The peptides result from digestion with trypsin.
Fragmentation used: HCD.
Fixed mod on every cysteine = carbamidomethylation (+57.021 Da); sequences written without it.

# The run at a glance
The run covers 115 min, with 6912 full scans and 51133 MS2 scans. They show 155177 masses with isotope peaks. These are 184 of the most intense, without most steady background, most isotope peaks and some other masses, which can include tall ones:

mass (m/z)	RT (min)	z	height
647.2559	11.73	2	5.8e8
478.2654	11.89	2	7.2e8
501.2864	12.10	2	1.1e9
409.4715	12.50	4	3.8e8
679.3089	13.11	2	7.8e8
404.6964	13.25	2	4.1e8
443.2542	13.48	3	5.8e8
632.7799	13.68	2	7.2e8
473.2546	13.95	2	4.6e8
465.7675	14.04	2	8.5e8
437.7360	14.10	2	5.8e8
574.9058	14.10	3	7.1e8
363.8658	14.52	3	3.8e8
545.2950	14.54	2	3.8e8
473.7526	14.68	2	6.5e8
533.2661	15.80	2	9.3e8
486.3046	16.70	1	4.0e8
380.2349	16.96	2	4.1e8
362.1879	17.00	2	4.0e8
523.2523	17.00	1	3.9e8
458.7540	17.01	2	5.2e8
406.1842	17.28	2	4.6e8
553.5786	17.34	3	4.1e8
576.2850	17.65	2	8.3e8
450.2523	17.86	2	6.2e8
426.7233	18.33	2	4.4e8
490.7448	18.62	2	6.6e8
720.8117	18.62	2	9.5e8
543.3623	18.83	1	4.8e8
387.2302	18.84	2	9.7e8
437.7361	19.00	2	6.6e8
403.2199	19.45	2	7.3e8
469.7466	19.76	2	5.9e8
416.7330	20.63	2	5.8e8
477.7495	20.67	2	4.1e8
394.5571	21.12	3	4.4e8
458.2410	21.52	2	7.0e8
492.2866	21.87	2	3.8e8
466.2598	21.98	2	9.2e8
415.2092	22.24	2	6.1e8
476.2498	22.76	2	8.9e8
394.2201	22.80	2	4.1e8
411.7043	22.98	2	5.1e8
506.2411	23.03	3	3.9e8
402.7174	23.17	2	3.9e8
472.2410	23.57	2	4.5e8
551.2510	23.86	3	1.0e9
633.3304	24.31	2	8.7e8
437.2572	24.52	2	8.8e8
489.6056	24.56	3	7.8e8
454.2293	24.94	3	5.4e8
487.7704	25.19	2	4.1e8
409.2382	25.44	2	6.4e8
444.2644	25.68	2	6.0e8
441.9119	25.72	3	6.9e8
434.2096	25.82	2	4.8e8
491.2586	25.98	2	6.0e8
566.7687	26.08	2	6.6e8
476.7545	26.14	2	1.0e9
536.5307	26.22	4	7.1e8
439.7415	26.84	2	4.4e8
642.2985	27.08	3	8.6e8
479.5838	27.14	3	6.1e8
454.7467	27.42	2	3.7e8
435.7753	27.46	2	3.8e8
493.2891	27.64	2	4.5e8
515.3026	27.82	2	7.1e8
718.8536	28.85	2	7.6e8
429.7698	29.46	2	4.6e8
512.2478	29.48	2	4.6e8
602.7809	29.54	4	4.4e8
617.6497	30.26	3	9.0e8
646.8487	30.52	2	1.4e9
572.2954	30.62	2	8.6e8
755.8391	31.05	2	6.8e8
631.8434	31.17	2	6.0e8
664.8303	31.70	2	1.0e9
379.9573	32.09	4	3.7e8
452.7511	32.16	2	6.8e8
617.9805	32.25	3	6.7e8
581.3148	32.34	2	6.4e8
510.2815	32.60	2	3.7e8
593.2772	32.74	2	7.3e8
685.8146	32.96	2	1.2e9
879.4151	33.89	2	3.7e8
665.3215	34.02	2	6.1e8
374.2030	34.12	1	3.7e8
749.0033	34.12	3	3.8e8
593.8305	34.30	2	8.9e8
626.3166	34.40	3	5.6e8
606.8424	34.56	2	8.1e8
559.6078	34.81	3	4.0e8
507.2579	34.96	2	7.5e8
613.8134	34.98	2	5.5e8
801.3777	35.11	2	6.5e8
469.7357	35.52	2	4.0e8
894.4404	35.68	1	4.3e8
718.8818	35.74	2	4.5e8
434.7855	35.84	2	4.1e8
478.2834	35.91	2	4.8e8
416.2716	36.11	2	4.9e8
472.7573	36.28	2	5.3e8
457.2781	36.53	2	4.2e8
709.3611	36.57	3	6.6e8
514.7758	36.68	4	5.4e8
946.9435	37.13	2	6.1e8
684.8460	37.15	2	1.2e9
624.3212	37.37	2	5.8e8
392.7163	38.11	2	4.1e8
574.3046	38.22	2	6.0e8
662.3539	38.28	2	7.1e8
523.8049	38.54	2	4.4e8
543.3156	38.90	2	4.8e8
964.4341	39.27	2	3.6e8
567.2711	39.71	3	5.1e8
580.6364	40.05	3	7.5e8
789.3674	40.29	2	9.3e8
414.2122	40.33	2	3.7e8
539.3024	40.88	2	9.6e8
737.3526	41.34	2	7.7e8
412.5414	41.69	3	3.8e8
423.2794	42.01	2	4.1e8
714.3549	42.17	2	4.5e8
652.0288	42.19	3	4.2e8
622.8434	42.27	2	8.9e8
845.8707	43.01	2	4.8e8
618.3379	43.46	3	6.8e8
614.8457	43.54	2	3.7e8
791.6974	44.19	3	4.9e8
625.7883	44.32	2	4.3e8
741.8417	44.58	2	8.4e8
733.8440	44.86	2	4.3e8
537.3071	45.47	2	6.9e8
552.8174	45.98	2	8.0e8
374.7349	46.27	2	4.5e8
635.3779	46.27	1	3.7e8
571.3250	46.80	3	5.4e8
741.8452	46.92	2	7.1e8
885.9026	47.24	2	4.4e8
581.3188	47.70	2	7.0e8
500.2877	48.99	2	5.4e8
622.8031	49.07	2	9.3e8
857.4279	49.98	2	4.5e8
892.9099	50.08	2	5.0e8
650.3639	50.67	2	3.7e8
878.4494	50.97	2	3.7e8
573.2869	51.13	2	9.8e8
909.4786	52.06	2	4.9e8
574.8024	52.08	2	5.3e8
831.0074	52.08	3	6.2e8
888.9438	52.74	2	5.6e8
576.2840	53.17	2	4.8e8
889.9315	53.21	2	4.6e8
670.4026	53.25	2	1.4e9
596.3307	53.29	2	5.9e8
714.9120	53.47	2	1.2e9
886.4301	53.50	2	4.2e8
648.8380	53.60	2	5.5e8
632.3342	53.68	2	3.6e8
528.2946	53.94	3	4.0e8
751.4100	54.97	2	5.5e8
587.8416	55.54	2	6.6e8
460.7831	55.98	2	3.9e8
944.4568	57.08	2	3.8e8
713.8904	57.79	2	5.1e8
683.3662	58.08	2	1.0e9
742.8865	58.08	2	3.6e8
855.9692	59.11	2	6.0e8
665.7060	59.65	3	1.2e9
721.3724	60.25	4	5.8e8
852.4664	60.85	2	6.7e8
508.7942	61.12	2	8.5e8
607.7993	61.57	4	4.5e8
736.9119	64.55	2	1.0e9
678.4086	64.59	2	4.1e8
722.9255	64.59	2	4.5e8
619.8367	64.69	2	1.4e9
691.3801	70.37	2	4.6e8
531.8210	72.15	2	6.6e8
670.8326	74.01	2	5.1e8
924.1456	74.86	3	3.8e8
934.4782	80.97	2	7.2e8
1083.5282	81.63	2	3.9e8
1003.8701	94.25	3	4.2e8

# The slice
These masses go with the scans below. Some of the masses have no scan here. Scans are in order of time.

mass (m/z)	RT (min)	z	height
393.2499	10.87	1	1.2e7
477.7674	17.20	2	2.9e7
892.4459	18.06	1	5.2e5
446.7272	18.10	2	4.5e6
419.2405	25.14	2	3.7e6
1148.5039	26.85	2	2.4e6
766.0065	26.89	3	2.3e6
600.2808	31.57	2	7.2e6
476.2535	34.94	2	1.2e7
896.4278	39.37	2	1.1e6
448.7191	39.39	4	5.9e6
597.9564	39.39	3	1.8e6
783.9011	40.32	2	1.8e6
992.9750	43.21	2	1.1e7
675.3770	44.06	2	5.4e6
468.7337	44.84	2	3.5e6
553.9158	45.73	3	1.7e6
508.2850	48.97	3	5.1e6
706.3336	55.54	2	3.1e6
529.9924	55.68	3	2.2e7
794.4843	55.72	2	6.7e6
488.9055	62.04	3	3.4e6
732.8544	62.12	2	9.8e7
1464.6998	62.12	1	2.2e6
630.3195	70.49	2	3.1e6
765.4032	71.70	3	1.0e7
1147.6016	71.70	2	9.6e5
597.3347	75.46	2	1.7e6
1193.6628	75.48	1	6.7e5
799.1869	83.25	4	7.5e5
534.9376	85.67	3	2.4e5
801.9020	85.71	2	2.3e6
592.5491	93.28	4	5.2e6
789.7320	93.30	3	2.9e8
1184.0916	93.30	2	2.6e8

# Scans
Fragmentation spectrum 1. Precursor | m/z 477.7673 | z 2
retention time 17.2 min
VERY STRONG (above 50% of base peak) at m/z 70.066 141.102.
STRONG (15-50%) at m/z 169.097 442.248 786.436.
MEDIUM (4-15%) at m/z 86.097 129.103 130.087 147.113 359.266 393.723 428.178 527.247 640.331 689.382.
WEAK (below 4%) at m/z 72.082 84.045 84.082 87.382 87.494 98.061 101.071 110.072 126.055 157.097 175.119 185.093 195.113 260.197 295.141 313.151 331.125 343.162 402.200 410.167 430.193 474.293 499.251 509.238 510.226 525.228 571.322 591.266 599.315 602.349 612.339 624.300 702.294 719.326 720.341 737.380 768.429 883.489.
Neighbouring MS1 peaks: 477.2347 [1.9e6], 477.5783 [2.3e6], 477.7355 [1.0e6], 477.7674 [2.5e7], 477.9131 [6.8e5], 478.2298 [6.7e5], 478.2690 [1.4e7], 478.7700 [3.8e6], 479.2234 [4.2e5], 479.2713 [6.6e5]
What each peak is: 147.11 is y1, 260.20 is y2, 359.27 is y3, 474.29 is y4, 602.35 is y5, 689.38 is y6, 786.44 is y7, 393.72 is y7++, 883.49 is y8, 442.25 is y8++, 169.10 is b2, 129.10 is y1-H2O, 130.09 is y1-NH3, 768.43 is y7-H2O, 141.10 is a2, 157.10 is int. PS-CO, 185.09 is int. PS, 195.11 is int. PP, 295.14 is int. PSQ-H2O, 313.15 is int. PSQ, 331.13 is int. SQD, 343.16 is int. QDV, 428.18 is int. PSQD, 430.19 is int. SQDV, 525.23 is int. PPSQD, 527.25 is int. PSQDV, 624.30 is int. PPSQDV, 640.33 is int. PSQDVL, 70.07 is immonium P, 72.08 is immonium V, 84.05 is immonium Q-NH3, 84.08 is immonium K-NH3, 86.10 is immonium L/I, 101.07 is immonium Q
Matches:
#1 APPSQDVLK: near certain

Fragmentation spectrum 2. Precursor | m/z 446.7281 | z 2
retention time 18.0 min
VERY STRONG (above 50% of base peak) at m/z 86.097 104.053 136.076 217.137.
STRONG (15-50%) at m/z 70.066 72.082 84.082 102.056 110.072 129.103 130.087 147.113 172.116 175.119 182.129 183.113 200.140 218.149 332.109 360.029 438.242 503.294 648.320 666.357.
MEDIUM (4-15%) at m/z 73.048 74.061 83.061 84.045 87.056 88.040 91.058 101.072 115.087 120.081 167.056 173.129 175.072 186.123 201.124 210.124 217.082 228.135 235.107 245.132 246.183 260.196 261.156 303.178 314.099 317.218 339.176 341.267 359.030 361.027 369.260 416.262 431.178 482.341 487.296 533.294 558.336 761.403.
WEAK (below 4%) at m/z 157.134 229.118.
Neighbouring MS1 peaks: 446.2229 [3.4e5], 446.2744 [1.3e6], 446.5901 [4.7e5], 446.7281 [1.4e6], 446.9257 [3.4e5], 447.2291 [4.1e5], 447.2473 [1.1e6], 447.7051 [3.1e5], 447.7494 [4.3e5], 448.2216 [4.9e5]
What each peak is: 147.11 is y1, 218.15 is y2, 317.22 is y3, 533.29 is y5, 648.32 is y6, 761.40 is y7, 245.13 is b2, 129.10 is y1-H2O, 130.09 is y1-NH3, 200.14 is y2-H2O, 201.12 is y2-NH3, 217.14 is a2, 217.08 is int. DT, 229.12 is int. ID, 314.10 is int. DTD-H2O, 332.11 is int. DTD, 431.18 is int. DTDV, 72.08 is immonium V, 74.06 is immonium T, 84.08 is immonium K-NH3, 86.10 is immonium L/I, 88.04 is immonium D, 104.05 is immonium M
Matches:
#1 MIDTDVAK: near certain

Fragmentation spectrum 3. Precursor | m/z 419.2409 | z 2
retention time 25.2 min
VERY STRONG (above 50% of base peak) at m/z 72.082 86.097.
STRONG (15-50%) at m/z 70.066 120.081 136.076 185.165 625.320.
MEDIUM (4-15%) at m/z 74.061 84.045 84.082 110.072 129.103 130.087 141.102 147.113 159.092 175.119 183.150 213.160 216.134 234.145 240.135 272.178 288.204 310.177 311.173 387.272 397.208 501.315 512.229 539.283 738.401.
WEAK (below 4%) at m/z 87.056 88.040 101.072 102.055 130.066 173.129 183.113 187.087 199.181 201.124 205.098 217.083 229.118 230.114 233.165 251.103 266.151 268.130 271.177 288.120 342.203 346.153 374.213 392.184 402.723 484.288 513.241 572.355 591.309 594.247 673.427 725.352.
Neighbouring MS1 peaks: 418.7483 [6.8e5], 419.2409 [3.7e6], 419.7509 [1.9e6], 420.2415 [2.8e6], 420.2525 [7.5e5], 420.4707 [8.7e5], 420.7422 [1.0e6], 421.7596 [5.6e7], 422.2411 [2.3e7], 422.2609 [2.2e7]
What each peak is: none made
Matches: not identified

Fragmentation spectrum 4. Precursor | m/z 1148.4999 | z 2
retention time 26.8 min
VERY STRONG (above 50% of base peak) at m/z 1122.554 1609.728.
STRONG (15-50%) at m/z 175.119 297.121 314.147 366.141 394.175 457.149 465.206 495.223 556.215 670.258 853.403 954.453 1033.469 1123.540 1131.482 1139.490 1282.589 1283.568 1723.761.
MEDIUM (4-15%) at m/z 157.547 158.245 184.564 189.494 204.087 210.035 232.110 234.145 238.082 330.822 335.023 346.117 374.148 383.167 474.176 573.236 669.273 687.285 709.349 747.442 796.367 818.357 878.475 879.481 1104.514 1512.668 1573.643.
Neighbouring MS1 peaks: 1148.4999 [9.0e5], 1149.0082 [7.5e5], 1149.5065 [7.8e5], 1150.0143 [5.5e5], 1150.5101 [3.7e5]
What each peak is: 234.15 is y2, 394.18 is y3, 495.22 is y4, 709.35 is y6, 853.40 is y8, 954.45 is y9, 1122.55 is y11, 1282.59 is y12, 1512.67 is y14, 1609.73 is y15, 1723.76 is y16, 314.15 is b3, 474.18 is b4, 573.24 is b5, 687.29 is b6, 1104.51 is y11-H2O, 796.37 is y15-H2O++, 297.12 is b3-NH3, 457.15 is b4-NH3, 556.22 is b5-NH3, 669.27 is b6-H2O, 670.26 is b6-NH3, 1139.49 is p-H2O++, 346.12 is int. GQC, 374.15 is int. CVN
Matches:
#1 QGQCVNPTECPATGSTLTCSK: very likely

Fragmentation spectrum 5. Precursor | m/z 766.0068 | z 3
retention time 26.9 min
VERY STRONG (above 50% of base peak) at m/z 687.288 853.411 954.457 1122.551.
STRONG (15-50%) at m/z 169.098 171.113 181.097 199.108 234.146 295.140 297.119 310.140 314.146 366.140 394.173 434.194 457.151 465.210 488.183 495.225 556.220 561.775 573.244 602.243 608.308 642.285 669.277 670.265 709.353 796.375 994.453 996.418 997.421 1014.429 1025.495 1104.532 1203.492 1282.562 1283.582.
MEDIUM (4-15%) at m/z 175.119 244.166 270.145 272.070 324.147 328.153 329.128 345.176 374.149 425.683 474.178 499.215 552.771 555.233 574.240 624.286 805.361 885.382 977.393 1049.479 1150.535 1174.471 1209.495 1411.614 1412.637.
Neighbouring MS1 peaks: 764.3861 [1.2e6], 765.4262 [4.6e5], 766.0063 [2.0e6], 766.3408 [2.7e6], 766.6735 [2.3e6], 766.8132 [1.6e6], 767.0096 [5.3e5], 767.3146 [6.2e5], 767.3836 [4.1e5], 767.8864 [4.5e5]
The same neutral mass as scan 4, in a different charge state and at about the same time. Shared peaks include scan 4's y2, y3, y4, y6, y8, y9, y11 and y12.
What each peak is: 234.15 is y2, 394.17 is y3, 495.23 is y4, 608.31 is y5, 709.35 is y6, 796.38 is y7, 853.41 is y8, 954.46 is y9, 1025.50 is y10, 1122.55 is y11, 561.78 is y11++, 1282.56 is y12, 1411.61 is y13, 805.36 is y15++, 314.15 is b3, 474.18 is b4, 573.24 is b5, 687.29 is b6, 885.38 is b8, 1014.43 is b9, 1174.47 is b10, 1104.53 is y11-H2O, 552.77 is y11-H2O++, 297.12 is b3-NH3, 457.15 is b4-NH3, 555.23 is b5-H2O, 556.22 is b5-NH3, 669.28 is b6-H2O, 670.27 is b6-NH3, 996.42 is b9-H2O, 997.42 is b9-NH3, 169.10 is int. PA, 171.11 is int. PT-CO, 181.10 is int. PT-H2O, 199.11 is int. PT, 270.15 is int. PAT, 329.13 is int. CPA, 374.15 is int. CVN, 488.18 is int. PTEC
Matches:
#1 QGQCVNPTECPATGSTLTCSK: near certain

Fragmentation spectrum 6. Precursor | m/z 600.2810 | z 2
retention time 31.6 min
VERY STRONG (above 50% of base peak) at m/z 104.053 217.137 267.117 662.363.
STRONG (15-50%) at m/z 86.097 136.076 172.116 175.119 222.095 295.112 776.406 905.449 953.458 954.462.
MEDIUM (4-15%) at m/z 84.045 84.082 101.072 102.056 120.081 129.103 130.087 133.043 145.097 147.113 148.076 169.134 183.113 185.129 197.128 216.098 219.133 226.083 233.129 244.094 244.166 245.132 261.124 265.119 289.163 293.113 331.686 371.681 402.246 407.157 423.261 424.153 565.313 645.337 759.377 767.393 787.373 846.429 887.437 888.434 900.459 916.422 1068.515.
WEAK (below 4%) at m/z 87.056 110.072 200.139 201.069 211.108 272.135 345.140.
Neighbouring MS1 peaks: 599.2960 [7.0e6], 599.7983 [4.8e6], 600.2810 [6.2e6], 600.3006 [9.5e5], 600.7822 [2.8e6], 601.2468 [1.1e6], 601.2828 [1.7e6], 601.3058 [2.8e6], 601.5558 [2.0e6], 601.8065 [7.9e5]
What each peak is: 175.12 is y1, 289.16 is y2, 402.25 is y3, 565.31 is y4, 662.36 is y5, 331.69 is y5++, 776.41 is y6, 905.45 is y7, 1068.52 is y8, 295.11 is b2, 424.15 is b3, 272.14 is y2-NH3, 645.34 is y5-NH3, 759.38 is y6-NH3, 887.44 is y7-H2O, 267.12 is a2, 216.10 is int. EN-CO, 226.08 is int. EN-H2O, 233.13 is int. PY-CO, 244.09 is int. EN, 261.12 is int. PY, 265.12 is int. YE-CO, 293.11 is int. YE, 407.16 is int. YEN, 84.05 is immonium E-H2O, 86.10 is immonium L/I, 87.06 is immonium N, 102.06 is immonium E, 104.05 is immonium M, 136.08 is immonium Y
Matches:
#1 MYENPYINR: near certain

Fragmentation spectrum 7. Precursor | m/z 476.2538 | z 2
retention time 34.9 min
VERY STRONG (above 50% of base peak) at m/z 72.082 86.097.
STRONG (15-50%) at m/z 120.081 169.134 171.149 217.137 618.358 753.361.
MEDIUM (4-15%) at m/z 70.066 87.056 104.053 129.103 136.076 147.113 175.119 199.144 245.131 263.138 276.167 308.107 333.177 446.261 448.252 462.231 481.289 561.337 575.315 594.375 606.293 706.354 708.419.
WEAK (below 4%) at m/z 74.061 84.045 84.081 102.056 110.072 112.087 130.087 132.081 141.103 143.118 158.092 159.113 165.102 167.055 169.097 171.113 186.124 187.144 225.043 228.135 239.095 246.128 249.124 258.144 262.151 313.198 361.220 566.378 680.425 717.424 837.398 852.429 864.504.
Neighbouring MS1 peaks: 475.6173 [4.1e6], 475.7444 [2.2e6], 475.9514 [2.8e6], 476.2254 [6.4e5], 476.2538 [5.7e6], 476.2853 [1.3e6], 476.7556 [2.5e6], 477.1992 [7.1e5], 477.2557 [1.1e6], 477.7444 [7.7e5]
What each peak is: 147.11 is y1, 333.18 is y3, 446.26 is y4, 606.29 is y5, 753.36 is y6, 852.43 is y7, 199.14 is b2, 129.10 is y1-H2O, 130.09 is y1-NH3, 258.14 is y2-H2O, 171.15 is a2, 143.12 is int. IG-CO, 171.11 is int. IG, 308.11 is int. FC, 72.08 is immonium V, 84.05 is immonium E-H2O, 84.08 is immonium K-NH3, 86.10 is immonium L/I, 102.06 is immonium E, 120.08 is immonium F
Matches:
#1 VVFCIGEK: near certain
Looks chimeric with: GVRPAINVGLSVSR/3 at m/z 475.62, with 175.12 is y1, 262.15 is y2, 313.20 is b3, 361.22 is y3, 448.25 is y4, 481.29 is b5, 561.34 is y5, 594.38 is b6, 618.36 is y6, 708.42 is b7, 717.42 is y7, 864.50 is b9

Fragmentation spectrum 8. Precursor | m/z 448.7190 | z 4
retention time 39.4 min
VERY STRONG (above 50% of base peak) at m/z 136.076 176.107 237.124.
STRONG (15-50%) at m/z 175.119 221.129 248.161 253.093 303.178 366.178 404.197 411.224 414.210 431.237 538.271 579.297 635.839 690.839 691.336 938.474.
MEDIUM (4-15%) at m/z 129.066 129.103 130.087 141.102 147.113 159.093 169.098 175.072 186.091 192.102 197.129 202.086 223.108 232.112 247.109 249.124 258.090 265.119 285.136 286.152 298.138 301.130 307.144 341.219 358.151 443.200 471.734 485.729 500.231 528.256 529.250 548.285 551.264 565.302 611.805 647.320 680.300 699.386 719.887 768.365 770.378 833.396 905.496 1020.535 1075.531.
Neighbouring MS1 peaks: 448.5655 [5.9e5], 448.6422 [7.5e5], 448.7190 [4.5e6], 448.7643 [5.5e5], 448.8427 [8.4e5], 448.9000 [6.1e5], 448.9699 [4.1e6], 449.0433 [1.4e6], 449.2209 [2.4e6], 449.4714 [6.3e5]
What each peak is: 147.11 is y1, 248.16 is y2, 411.22 is y3, 548.29 is y4, 768.37 is y6, 938.47 is y8, 1075.53 is y9, 538.27 is y9++, 611.81 is y10++, 647.32 is y11++, 690.84 is y12++, 249.12 is b2, 129.10 is y1-H2O, 130.09 is y1-NH3, 221.13 is a2, 358.15 is int. GYH, 136.08 is immonium Y, 691.34 is y12++ M+1
Matches:
#1 FTYSAFHGIGYHYTK: near certain

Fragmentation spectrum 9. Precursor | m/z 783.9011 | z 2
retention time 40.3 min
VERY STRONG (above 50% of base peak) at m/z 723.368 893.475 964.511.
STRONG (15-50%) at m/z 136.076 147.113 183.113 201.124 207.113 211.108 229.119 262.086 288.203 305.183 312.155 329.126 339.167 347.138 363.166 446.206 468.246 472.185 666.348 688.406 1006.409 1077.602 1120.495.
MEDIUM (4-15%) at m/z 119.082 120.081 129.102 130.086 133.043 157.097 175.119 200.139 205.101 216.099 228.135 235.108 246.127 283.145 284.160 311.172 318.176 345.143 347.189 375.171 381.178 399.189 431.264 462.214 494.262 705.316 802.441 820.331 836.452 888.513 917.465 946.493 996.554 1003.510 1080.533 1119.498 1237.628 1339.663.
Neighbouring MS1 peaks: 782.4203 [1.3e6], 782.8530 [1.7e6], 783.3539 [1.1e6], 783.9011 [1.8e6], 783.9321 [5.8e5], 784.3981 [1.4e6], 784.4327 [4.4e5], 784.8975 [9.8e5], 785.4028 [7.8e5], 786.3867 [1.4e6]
What each peak is: 147.11 is y1, 305.18 is y3, 468.25 is y4, 666.35 is y6, 723.37 is y7, 836.45 is y8, 893.48 is y9, 964.51 is y10, 1077.60 is y11, 1237.63 is y12, 229.12 is b2, 129.10 is y1-H2O, 130.09 is y1-NH3, 946.49 is y10-H2O, 211.11 is b2-H2O, 312.16 is b3-H2O, 472.19 is b4-H2O, 201.12 is a2, 228.14 is int. GIG, 262.09 is int. TC, 375.17 is int. TCI, 446.21 is int. TCIA, 133.04 is immonium C(cam), 136.08 is immonium Y
Matches:
#1 EVTCIAGIGPTYGTK: near certain

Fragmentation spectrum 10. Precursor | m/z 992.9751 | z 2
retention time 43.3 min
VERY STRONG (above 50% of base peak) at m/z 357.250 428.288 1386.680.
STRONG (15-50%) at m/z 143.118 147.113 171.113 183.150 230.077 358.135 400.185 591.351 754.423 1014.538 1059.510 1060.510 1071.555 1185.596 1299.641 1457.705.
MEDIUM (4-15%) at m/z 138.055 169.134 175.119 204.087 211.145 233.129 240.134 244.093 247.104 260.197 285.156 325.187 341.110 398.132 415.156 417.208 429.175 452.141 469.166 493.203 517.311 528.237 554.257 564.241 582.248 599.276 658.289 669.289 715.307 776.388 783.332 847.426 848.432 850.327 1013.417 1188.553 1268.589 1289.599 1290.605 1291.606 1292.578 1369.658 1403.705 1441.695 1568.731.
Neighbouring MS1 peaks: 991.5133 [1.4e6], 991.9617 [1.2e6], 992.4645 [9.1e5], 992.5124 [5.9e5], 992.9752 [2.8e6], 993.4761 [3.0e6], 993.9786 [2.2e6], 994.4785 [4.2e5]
What each peak is: 147.11 is y1, 260.20 is y2, 357.25 is y3, 428.29 is y4, 591.35 is y5, 1014.54 is y8, 1071.56 is y9, 1185.60 is y10, 1299.64 is y11, 1386.68 is y12, 1457.71 is y13, 171.11 is b2, 285.16 is b3, 400.19 is b4, 528.24 is b5, 599.28 is b6, 1369.66 is y12-NH3, 1568.73 is y14-NH3, 582.25 is b6-NH3, 669.29 is b7-NH3, 783.33 is b8-NH3, 143.12 is a2, 183.15 is int. PI-CO, 211.15 is int. PI, 230.08 is int. ND, 244.09 is int. DQ, 358.14 is int. NDQ, 429.18 is int. NDQA, 658.29 is int. PYYYA
Matches:
#1 GINDQASNNGPYYYAPIK: near certain

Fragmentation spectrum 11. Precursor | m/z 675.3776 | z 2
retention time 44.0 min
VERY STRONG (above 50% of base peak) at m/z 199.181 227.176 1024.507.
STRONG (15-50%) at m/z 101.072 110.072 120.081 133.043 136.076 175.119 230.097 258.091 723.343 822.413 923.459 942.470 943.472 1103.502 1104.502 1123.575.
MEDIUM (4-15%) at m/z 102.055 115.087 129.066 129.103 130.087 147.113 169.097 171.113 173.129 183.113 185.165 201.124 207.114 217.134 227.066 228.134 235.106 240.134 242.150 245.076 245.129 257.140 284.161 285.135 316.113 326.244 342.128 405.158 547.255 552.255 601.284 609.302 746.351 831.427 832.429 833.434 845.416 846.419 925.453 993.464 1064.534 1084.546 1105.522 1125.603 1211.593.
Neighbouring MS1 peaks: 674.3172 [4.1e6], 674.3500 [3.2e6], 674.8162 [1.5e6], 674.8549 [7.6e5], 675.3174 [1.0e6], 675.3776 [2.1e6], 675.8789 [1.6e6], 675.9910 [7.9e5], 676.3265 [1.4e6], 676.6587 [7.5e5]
What each peak is: 175.12 is y1, 609.30 is y5, 723.34 is y6, 822.41 is y7, 923.46 is y8, 1024.51 is y9, 1123.58 is y10, 227.18 is b2, 326.24 is b3, 199.18 is a2, 102.06 is immonium E, 120.08 is immonium F
Matches:
#1 LIVTTVNSFAER: near certain

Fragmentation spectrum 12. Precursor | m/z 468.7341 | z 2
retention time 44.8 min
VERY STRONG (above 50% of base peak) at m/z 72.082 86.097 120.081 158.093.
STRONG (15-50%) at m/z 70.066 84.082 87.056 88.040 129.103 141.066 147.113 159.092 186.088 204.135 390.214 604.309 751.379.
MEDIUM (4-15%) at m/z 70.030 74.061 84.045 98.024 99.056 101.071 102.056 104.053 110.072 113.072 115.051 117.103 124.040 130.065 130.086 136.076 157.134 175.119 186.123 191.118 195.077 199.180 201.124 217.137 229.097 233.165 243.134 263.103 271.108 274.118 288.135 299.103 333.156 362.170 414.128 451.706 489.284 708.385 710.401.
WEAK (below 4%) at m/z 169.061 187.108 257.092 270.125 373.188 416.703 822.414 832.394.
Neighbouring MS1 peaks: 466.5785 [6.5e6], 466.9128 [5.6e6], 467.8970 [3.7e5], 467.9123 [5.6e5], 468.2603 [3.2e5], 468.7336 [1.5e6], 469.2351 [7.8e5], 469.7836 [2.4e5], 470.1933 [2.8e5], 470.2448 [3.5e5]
What each peak is: 147.11 is y1, 204.14 is y2, 390.21 is y3, 489.28 is y4, 604.31 is y5, 751.38 is y6, 822.41 is y7, 186.09 is b2, 333.16 is b3, 129.10 is y1-H2O, 130.09 is y1-NH3, 186.12 is y2-H2O, 187.11 is y2-NH3, 373.19 is y3-NH3, 169.06 is b2-NH3, 87.06 is a1, 158.09 is a2, 263.10 is int. FD, 362.17 is int. FDV, 72.08 is immonium V, 84.08 is immonium K-NH3, 88.04 is immonium D, 120.08 is immonium F, 159.09 is immonium W
Matches:
#1 NAFDVWGK: near certain

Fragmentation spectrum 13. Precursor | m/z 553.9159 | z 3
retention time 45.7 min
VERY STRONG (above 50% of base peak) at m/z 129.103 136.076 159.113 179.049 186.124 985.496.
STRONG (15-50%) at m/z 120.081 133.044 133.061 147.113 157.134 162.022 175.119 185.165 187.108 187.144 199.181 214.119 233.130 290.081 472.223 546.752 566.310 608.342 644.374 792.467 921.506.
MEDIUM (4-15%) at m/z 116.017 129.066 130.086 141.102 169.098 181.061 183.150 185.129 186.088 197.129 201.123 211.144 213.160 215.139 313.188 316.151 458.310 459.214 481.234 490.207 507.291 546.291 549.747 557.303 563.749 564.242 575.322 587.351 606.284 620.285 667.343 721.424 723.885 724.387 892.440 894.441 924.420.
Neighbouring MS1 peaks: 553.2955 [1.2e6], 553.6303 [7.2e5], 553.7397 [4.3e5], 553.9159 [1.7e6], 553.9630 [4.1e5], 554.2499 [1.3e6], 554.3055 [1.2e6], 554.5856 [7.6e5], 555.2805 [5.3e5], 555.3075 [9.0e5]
What each peak is: 179.05 is y1, 211.14 is b2, 481.23 is b8++, 546.75 is b9++, 620.29 is b10++, 290.08 is y2-H2O, 472.22 is b8-H2O++, 183.15 is a2, 120.08 is immonium F, 133.04 is immonium C(cam), 136.08 is immonium Y
Matches:
#1 IPYPHDHTMFLEC: likely

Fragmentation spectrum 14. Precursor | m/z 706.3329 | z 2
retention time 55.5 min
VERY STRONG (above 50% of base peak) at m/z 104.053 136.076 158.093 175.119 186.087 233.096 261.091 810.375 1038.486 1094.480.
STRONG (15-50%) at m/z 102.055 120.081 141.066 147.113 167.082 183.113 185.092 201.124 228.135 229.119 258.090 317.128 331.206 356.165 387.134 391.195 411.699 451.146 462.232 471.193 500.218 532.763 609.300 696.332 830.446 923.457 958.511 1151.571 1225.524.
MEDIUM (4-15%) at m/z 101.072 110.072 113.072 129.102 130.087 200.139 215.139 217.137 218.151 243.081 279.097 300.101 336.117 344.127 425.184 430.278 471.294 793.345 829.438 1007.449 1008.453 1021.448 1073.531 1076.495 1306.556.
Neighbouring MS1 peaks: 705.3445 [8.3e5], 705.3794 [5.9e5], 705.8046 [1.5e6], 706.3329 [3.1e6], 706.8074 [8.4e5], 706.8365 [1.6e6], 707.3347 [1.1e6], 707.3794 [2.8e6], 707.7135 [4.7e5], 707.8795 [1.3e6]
What each peak is: 175.12 is y1, 391.20 is y3, 462.23 is y4, 609.30 is y5, 696.33 is y6, 810.38 is y7, 923.46 is y8, 1038.49 is y9, 1151.57 is y10, 261.09 is b2, 158.09 is y1-NH3, 793.35 is y7-NH3, 243.08 is b2-H2O, 356.17 is b3-H2O, 471.19 is b4-H2O, 102.06 is a1, 233.10 is a2, 200.14 is int. LN-CO, 201.12 is int. LD-CO, 228.14 is int. LN, 229.12 is int. LD, 104.05 is immonium M, 120.08 is immonium F
Matches:
#1 EMLDLNSFASER: near certain

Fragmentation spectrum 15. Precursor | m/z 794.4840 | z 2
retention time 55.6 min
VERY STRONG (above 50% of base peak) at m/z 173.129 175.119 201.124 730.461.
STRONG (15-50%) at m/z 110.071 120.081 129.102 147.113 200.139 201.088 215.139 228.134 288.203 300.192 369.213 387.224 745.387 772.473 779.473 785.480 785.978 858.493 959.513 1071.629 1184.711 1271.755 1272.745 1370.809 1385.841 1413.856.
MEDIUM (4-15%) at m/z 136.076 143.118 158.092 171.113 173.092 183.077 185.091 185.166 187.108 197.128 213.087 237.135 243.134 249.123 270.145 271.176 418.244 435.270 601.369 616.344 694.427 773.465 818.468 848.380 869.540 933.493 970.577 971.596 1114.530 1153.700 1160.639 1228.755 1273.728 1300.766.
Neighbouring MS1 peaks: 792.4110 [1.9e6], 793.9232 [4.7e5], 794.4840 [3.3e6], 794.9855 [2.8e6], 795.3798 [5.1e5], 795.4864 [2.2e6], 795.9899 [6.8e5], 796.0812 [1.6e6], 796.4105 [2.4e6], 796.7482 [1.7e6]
What each peak is: 175.12 is y1, 288.20 is y2, 435.27 is y3, 730.46 is y6, 601.37 is y10++, 694.43 is y12++, 201.12 is b2, 300.19 is b3, 387.22 is b4, 1153.70 is b11, 1300.77 is b12, 1413.86 is b13, 158.09 is y1-NH3, 271.18 is y2-NH3, 418.24 is y3-NH3, 869.54 is y7-NH3, 970.58 is y8-NH3, 1071.63 is y9-NH3, 1184.71 is y10-NH3, 1271.76 is y11-NH3, 1370.81 is y12-NH3, 369.21 is b4-H2O, 173.13 is a2, 785.48 is p-H2O++, 785.98 is p-NH3++, 187.11 is int. VS, 197.13 is int. PV, 215.14 is int. LT, 120.08 is immonium F
Matches:
#1 SIVSLTTRPVVFLR: near certain

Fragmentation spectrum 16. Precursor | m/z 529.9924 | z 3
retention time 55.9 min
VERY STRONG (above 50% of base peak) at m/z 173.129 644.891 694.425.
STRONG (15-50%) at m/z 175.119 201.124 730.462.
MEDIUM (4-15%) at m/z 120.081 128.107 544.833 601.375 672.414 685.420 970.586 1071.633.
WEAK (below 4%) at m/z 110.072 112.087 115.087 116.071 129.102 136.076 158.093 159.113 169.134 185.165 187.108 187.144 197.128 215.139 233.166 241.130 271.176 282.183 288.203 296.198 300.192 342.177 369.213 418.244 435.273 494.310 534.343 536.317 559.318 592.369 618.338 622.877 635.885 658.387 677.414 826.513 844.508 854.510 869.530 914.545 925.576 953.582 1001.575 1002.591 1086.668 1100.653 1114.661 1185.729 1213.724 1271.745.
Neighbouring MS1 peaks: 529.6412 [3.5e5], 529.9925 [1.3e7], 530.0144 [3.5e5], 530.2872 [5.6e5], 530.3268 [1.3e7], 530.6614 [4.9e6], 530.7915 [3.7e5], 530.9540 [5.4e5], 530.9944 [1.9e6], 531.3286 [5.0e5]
Same neutral mass as scan 15, in a different charge state and at about the same time. Shared peaks include that scan's b2, b3, y1, y2, y3, y6, y10++ and y12++.
What each peak is: 175.12 is y1, 288.20 is y2, 435.27 is y3, 534.34 is y4, 730.46 is y6, 494.31 is y8++, 544.83 is y9++, 601.38 is y10++, 644.89 is y11++, 694.43 is y12++, 201.12 is b2, 300.19 is b3, 158.09 is y1-NH3, 271.18 is y2-NH3, 418.24 is y3-NH3, 869.53 is y7-NH3, 970.59 is y8-NH3, 1071.63 is y9-NH3, 536.32 is y9-NH3++, 592.37 is y10-H2O++, 1271.75 is y11-NH3, 635.89 is y11-H2O++, 685.42 is y12-H2O++, 282.18 is b3-H2O, 369.21 is b4-H2O, 173.13 is a2, 159.11 is int. VS-CO, 169.13 is int. PV-CO, 187.11 is int. VS, 187.14 is int. LT-CO, 197.13 is int. PV, 215.14 is int. LT, 296.20 is int. PVV, 112.09 is immonium R-NH3, 120.08 is immonium F
Matches:
#1 SIVSLTTRPVVFLR: near certain

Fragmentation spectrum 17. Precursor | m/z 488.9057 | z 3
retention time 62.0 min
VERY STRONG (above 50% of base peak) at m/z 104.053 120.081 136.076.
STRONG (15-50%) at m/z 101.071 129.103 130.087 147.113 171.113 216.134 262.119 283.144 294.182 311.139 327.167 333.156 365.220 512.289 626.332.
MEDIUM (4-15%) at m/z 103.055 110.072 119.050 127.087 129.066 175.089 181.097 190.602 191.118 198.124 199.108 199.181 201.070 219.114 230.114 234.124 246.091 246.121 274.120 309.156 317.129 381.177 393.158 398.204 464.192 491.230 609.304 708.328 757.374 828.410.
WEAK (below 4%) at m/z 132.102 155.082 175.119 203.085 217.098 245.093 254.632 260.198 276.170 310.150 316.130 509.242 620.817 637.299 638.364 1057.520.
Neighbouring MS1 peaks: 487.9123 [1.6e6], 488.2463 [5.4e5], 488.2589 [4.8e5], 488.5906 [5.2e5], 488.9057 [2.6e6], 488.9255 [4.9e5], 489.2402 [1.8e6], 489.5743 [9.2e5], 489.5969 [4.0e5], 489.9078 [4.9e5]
What each peak is: 147.11 is y1, 294.18 is y2, 365.22 is y3, 512.29 is y4, 626.33 is y5, 757.37 is y6, 828.41 is y7, 1057.52 is y9, 311.14 is b2, 509.24 is b4, 637.30 is b5, 708.33 is b6, 129.10 is y1-H2O, 130.09 is y1-NH3, 276.17 is y2-H2O, 609.30 is y5-NH3, 491.23 is b4-H2O, 283.14 is a2, 171.11 is int. PT-CO, 175.09 is int. AM-CO, 181.10 is int. PT-H2O, 191.12 is int. FA-CO, 199.11 is int. PT, 203.09 is int. AM, 219.11 is int. FA, 230.11 is int. TQ, 234.12 is int. NF-CO, 246.09 is int. MN, 262.12 is int. NF, 309.16 is int. PTQ-H2O, 317.13 is int. AMN, 327.17 is int. PTQ, 333.16 is int. NFA, 393.16 is int. MNF, 398.20 is int. PTQA, 101.07 is immonium Q, 104.05 is immonium M, 120.08 is immonium F, 136.08 is immonium Y
Matches:
#1 YFPTQAMNFAFK: near certain

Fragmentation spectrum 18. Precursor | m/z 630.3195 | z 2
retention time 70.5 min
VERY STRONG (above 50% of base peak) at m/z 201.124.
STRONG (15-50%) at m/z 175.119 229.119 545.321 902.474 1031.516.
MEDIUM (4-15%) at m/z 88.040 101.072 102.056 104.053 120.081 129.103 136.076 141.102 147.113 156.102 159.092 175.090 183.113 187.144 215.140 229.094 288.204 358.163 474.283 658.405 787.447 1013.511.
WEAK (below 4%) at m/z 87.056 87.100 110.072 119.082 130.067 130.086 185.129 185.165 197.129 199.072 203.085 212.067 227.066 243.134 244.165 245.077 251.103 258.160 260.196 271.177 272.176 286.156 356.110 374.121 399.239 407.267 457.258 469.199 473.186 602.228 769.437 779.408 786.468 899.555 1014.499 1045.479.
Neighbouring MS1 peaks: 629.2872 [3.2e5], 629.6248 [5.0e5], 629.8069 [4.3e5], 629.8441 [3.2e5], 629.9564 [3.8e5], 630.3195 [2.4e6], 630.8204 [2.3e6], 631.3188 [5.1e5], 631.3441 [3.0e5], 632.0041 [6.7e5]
What each peak is: 175.12 is y1, 288.20 is y2, 474.28 is y3, 545.32 is y4, 658.41 is y5, 787.45 is y6, 902.47 is y7, 1031.52 is y8, 229.12 is b2, 358.16 is b3, 473.19 is b4, 602.23 is b5, 271.18 is y2-NH3, 457.26 is y3-NH3, 769.44 is y6-H2O, 1013.51 is y8-H2O, 1014.50 is y8-NH3, 88.04 is a1, 201.12 is a2, 185.13 is int. LA, 215.14 is int. IE-CO, 227.07 is int. ED-H2O, 243.13 is int. IE, 245.08 is int. ED, 356.11 is int. EDE-H2O, 374.12 is int. EDE, 102.06 is immonium E, 159.09 is immonium W
Matches:
#1 DIEDELAWIR: near certain

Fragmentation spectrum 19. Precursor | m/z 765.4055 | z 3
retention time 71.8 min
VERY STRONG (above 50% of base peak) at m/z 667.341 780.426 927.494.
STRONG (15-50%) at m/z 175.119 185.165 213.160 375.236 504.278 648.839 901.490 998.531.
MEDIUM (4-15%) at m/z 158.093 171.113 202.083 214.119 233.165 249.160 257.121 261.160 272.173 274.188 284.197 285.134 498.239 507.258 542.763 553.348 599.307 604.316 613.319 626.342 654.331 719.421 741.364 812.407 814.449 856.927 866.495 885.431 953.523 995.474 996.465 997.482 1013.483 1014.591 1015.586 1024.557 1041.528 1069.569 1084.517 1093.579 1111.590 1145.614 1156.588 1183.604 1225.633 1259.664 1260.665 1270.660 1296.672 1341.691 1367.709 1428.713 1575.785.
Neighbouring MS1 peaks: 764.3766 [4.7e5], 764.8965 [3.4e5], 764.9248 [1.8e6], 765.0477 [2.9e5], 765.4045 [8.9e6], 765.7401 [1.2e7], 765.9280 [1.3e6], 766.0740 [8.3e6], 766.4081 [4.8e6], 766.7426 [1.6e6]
What each peak is: 175.12 is y1, 274.19 is y2, 375.24 is y3, 504.28 is y4, 667.34 is y5, 780.43 is y6, 927.49 is y7, 998.53 is y8, 1069.57 is y9, 1183.60 is y10, 1341.69 is y12, 1428.71 is y13, 1575.79 is y14, 856.93 is y15++, 1041.53 is y19++, 213.16 is b2, 284.20 is b3, 719.42 is b7, 866.50 is b8, 953.52 is b9, 1024.56 is b10, 1111.59 is b11, 1225.63 is b12, 613.32 is b12++, 1296.67 is b13, 648.84 is b13++, 1367.71 is b14, 158.09 is y1-NH3, 1093.58 is b11-H2O, 604.32 is b12-H2O++, 185.17 is a2, 171.11 is int. GI, 202.08 is int. SN, 233.17 is int. FL-CO, 261.16 is int. FL, 285.13 is int. HF
Matches:
#1 VLAQGIHFSASNAAFLYETVR: near certain

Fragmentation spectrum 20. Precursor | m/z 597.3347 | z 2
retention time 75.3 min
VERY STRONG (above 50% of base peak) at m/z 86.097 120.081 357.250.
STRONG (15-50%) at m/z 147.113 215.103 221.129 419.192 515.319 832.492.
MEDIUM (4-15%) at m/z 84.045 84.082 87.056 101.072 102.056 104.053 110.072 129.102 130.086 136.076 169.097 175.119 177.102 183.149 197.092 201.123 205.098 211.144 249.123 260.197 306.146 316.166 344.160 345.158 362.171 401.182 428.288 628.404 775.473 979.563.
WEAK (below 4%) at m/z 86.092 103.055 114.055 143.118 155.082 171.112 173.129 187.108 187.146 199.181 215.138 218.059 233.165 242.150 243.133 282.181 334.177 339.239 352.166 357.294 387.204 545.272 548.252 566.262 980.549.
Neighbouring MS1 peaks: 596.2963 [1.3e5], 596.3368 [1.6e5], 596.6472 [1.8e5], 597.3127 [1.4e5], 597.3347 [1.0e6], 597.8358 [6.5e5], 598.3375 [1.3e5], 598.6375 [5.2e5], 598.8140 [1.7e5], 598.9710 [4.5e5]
What each peak is: 147.11 is y1, 260.20 is y2, 357.25 is y3, 428.29 is y4, 515.32 is y5, 628.40 is y6, 775.47 is y7, 832.49 is y8, 979.56 is y9, 114.06 is b1, 215.10 is b2, 362.17 is b3, 419.19 is b4, 566.26 is b5, 129.10 is y1-H2O, 130.09 is y1-NH3, 339.24 is y3-H2O, 197.09 is b2-H2O, 344.16 is b3-H2O, 401.18 is b4-H2O, 548.25 is b5-H2O, 187.11 is a2, 334.18 is a3, 169.10 is int. AP, 173.13 is int. LS-CO, 177.10 is int. FG-CO, 183.15 is int. PL-CO, 201.12 is int. LS, 205.10 is int. FG, 211.14 is int. PL, 221.13 is int. TF-CO, 249.12 is int. TF, 282.18 is int. APL, 306.15 is int. TFG, 352.17 is int. FGF, 84.08 is immonium K-NH3, 86.10 is immonium L/I, 120.08 is immonium F
Matches:
#1 (ac)-ATFGFLSAPLK: near certain

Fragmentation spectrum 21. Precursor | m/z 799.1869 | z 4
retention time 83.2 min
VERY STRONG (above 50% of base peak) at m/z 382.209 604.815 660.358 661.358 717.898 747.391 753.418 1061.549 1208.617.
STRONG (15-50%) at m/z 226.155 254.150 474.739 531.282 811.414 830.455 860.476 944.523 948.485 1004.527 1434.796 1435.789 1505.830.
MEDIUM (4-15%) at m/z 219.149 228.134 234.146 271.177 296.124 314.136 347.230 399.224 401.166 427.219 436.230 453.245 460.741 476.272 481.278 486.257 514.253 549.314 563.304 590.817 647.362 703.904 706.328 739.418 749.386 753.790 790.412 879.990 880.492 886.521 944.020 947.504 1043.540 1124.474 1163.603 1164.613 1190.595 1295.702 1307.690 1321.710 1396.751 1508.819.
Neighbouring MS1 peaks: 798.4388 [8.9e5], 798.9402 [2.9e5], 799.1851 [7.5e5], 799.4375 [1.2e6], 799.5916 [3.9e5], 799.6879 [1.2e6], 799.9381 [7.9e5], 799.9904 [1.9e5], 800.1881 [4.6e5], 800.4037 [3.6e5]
What each peak is: 234.15 is y2, 347.23 is y3, 476.27 is y4, 563.30 is y5, 660.36 is y6, 747.39 is y7, 860.48 is y8, 947.50 is y9, 1004.53 is y10, 1307.69 is y13, 436.23 is b4, 549.31 is b5, 811.41 is b7, 474.74 is b8++, 1061.55 is b9, 531.28 is b9++, 1208.62 is b10, 604.82 is b10++, 1321.71 is b11, 661.36 is b11++, 1434.80 is b12, 717.90 is b12++, 1505.83 is b13, 753.42 is b13++, 830.46 is b15++, 879.99 is b16++, 944.02 is b17++, 1043.54 is b9-H2O, 228.13 is int. VQ, 254.15 is int. PGV, 296.12 is int. PSE-H2O, 314.14 is int. PSE, 382.21 is int. PGVQ, 401.17 is int. SPSE, 427.22 is int. PSEI, 481.28 is int. PGVQV, 514.25 is int. PSEIS, 880.49 is b16++ M+1, 944.52 is b17++ M+1, 1435.79 is b12 M+1
Matches:
#1 HGQLIFDHLFILAPGVQVFGGSLSPSEISK: near certain

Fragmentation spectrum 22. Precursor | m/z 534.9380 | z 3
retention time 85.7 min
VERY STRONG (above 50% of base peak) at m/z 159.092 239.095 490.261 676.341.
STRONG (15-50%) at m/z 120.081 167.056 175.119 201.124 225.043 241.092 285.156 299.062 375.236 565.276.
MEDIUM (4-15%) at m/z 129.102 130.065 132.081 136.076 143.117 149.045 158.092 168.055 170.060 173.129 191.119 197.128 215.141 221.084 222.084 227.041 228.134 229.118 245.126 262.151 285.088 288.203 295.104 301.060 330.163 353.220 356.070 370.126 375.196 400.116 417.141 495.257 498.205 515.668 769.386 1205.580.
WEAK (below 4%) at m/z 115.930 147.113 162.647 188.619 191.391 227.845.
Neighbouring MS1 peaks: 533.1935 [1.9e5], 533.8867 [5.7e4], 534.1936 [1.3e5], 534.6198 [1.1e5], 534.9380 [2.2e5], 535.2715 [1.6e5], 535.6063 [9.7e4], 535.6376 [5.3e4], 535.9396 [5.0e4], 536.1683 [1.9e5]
What each peak is: 175.12 is y1, 262.15 is y2, 375.24 is y3, 490.26 is y4, 676.34 is y5, 228.13 is b2, 285.16 is b3, 158.09 is y1-NH3, 245.13 is y2-NH3, 330.16 is y5-NH3++, 417.14 is int. WDD, 159.09 is immonium W
Matches:
#1 LNGLWDDLWDLSR: near certain

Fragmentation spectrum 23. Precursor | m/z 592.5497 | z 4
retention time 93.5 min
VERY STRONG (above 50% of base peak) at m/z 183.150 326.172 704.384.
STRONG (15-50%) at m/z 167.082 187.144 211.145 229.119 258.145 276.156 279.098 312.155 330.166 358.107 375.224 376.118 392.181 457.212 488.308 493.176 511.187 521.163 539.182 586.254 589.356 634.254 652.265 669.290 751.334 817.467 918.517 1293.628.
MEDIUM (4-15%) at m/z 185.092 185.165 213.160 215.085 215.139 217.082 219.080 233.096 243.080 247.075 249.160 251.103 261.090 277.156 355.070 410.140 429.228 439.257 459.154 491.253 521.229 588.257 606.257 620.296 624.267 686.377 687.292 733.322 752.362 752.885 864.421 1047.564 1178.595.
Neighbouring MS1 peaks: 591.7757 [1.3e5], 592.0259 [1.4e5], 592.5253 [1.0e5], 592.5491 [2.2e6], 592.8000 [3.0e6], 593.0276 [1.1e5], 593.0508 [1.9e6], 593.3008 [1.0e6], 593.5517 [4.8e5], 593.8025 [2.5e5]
What each peak is: 276.16 is y2, 375.22 is y3, 488.31 is y4, 589.36 is y5, 704.38 is y6, 817.47 is y7, 918.52 is y8, 1047.56 is y9, 1178.60 is y10, 1293.63 is y11, 261.09 is b2, 376.12 is b3, 539.18 is b4, 652.27 is b5, 751.33 is b6, 864.42 is b7, 258.15 is y2-H2O, 686.38 is y6-H2O, 243.08 is b2-H2O, 358.11 is b3-H2O, 634.25 is b5-H2O, 733.32 is b6-H2O, 233.10 is a2, 511.19 is a4, 624.27 is a5, 183.15 is int. LP-CO, 185.17 is int. IV-CO, 187.14 is int. TI-CO, 211.15 is int. LP, 213.16 is int. IV, 215.14 is int. TI, 217.08 is int. DT, 219.08 is int. MD-CO, 229.12 is int. ID, 247.08 is int. MD, 249.16 is int. YI-CO, 251.10 is int. DY-CO, 277.16 is int. YI, 279.10 is int. DY, 312.16 is int. TID-H2O, 326.17 is int. PID, 330.17 is int. TID, 392.18 is int. DYI, 410.14 is int. MDY, 439.26 is int. LPID, 457.21 is int. PIDM, 491.25 is int. DYIV, 586.25 is int. PIDME
Matches:
#1 EMDYIVLPIDMETIDTLVEK: near certain

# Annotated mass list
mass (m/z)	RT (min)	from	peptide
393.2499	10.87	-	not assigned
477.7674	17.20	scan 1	APPSQDVLK
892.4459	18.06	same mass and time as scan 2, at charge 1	MIDTDVAK
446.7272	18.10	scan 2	MIDTDVAK
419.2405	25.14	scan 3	not assigned
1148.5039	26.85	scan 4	QGQCVNPTECPATGSTLTCSK
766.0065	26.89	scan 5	QGQCVNPTECPATGSTLTCSK
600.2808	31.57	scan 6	MYENPYINR
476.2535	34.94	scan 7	VVFCIGEK
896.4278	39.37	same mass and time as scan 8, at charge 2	FTYSAFHGIGYHYTK
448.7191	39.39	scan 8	FTYSAFHGIGYHYTK
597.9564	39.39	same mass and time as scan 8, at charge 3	FTYSAFHGIGYHYTK
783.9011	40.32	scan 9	EVTCIAGIGPTYGTK
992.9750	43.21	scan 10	GINDQASNNGPYYYAPIK
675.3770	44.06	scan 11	LIVTTVNSFAER
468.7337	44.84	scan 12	NAFDVWGK
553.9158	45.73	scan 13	IPYPHDHTMFLEC (uncertain)
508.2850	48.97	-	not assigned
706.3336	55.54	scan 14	EMLDLNSFASER
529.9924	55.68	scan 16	SIVSLTTRPVVFLR
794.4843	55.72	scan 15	SIVSLTTRPVVFLR
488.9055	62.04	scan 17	YFPTQAMNFAFK
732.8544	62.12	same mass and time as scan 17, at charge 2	YFPTQAMNFAFK
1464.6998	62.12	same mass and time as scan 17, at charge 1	YFPTQAMNFAFK
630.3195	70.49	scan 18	DIEDELAWIR
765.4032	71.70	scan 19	VLAQGIHFSASNAAFLYETVR
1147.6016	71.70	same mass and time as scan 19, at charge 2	VLAQGIHFSASNAAFLYETVR
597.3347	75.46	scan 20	(ac)-ATFGFLSAPLK
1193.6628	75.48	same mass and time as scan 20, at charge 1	(ac)-ATFGFLSAPLK
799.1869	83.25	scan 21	HGQLIFDHLFILAPGVQVFGGSLSPSEISK
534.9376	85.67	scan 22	LNGLWDDLWDLSR
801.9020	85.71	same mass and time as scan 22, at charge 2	LNGLWDDLWDLSR
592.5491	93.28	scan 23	EMDYIVLPIDMETIDTLVEK
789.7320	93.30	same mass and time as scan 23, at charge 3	EMDYIVLPIDMETIDTLVEK
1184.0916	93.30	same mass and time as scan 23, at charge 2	EMDYIVLPIDMETIDTLVEK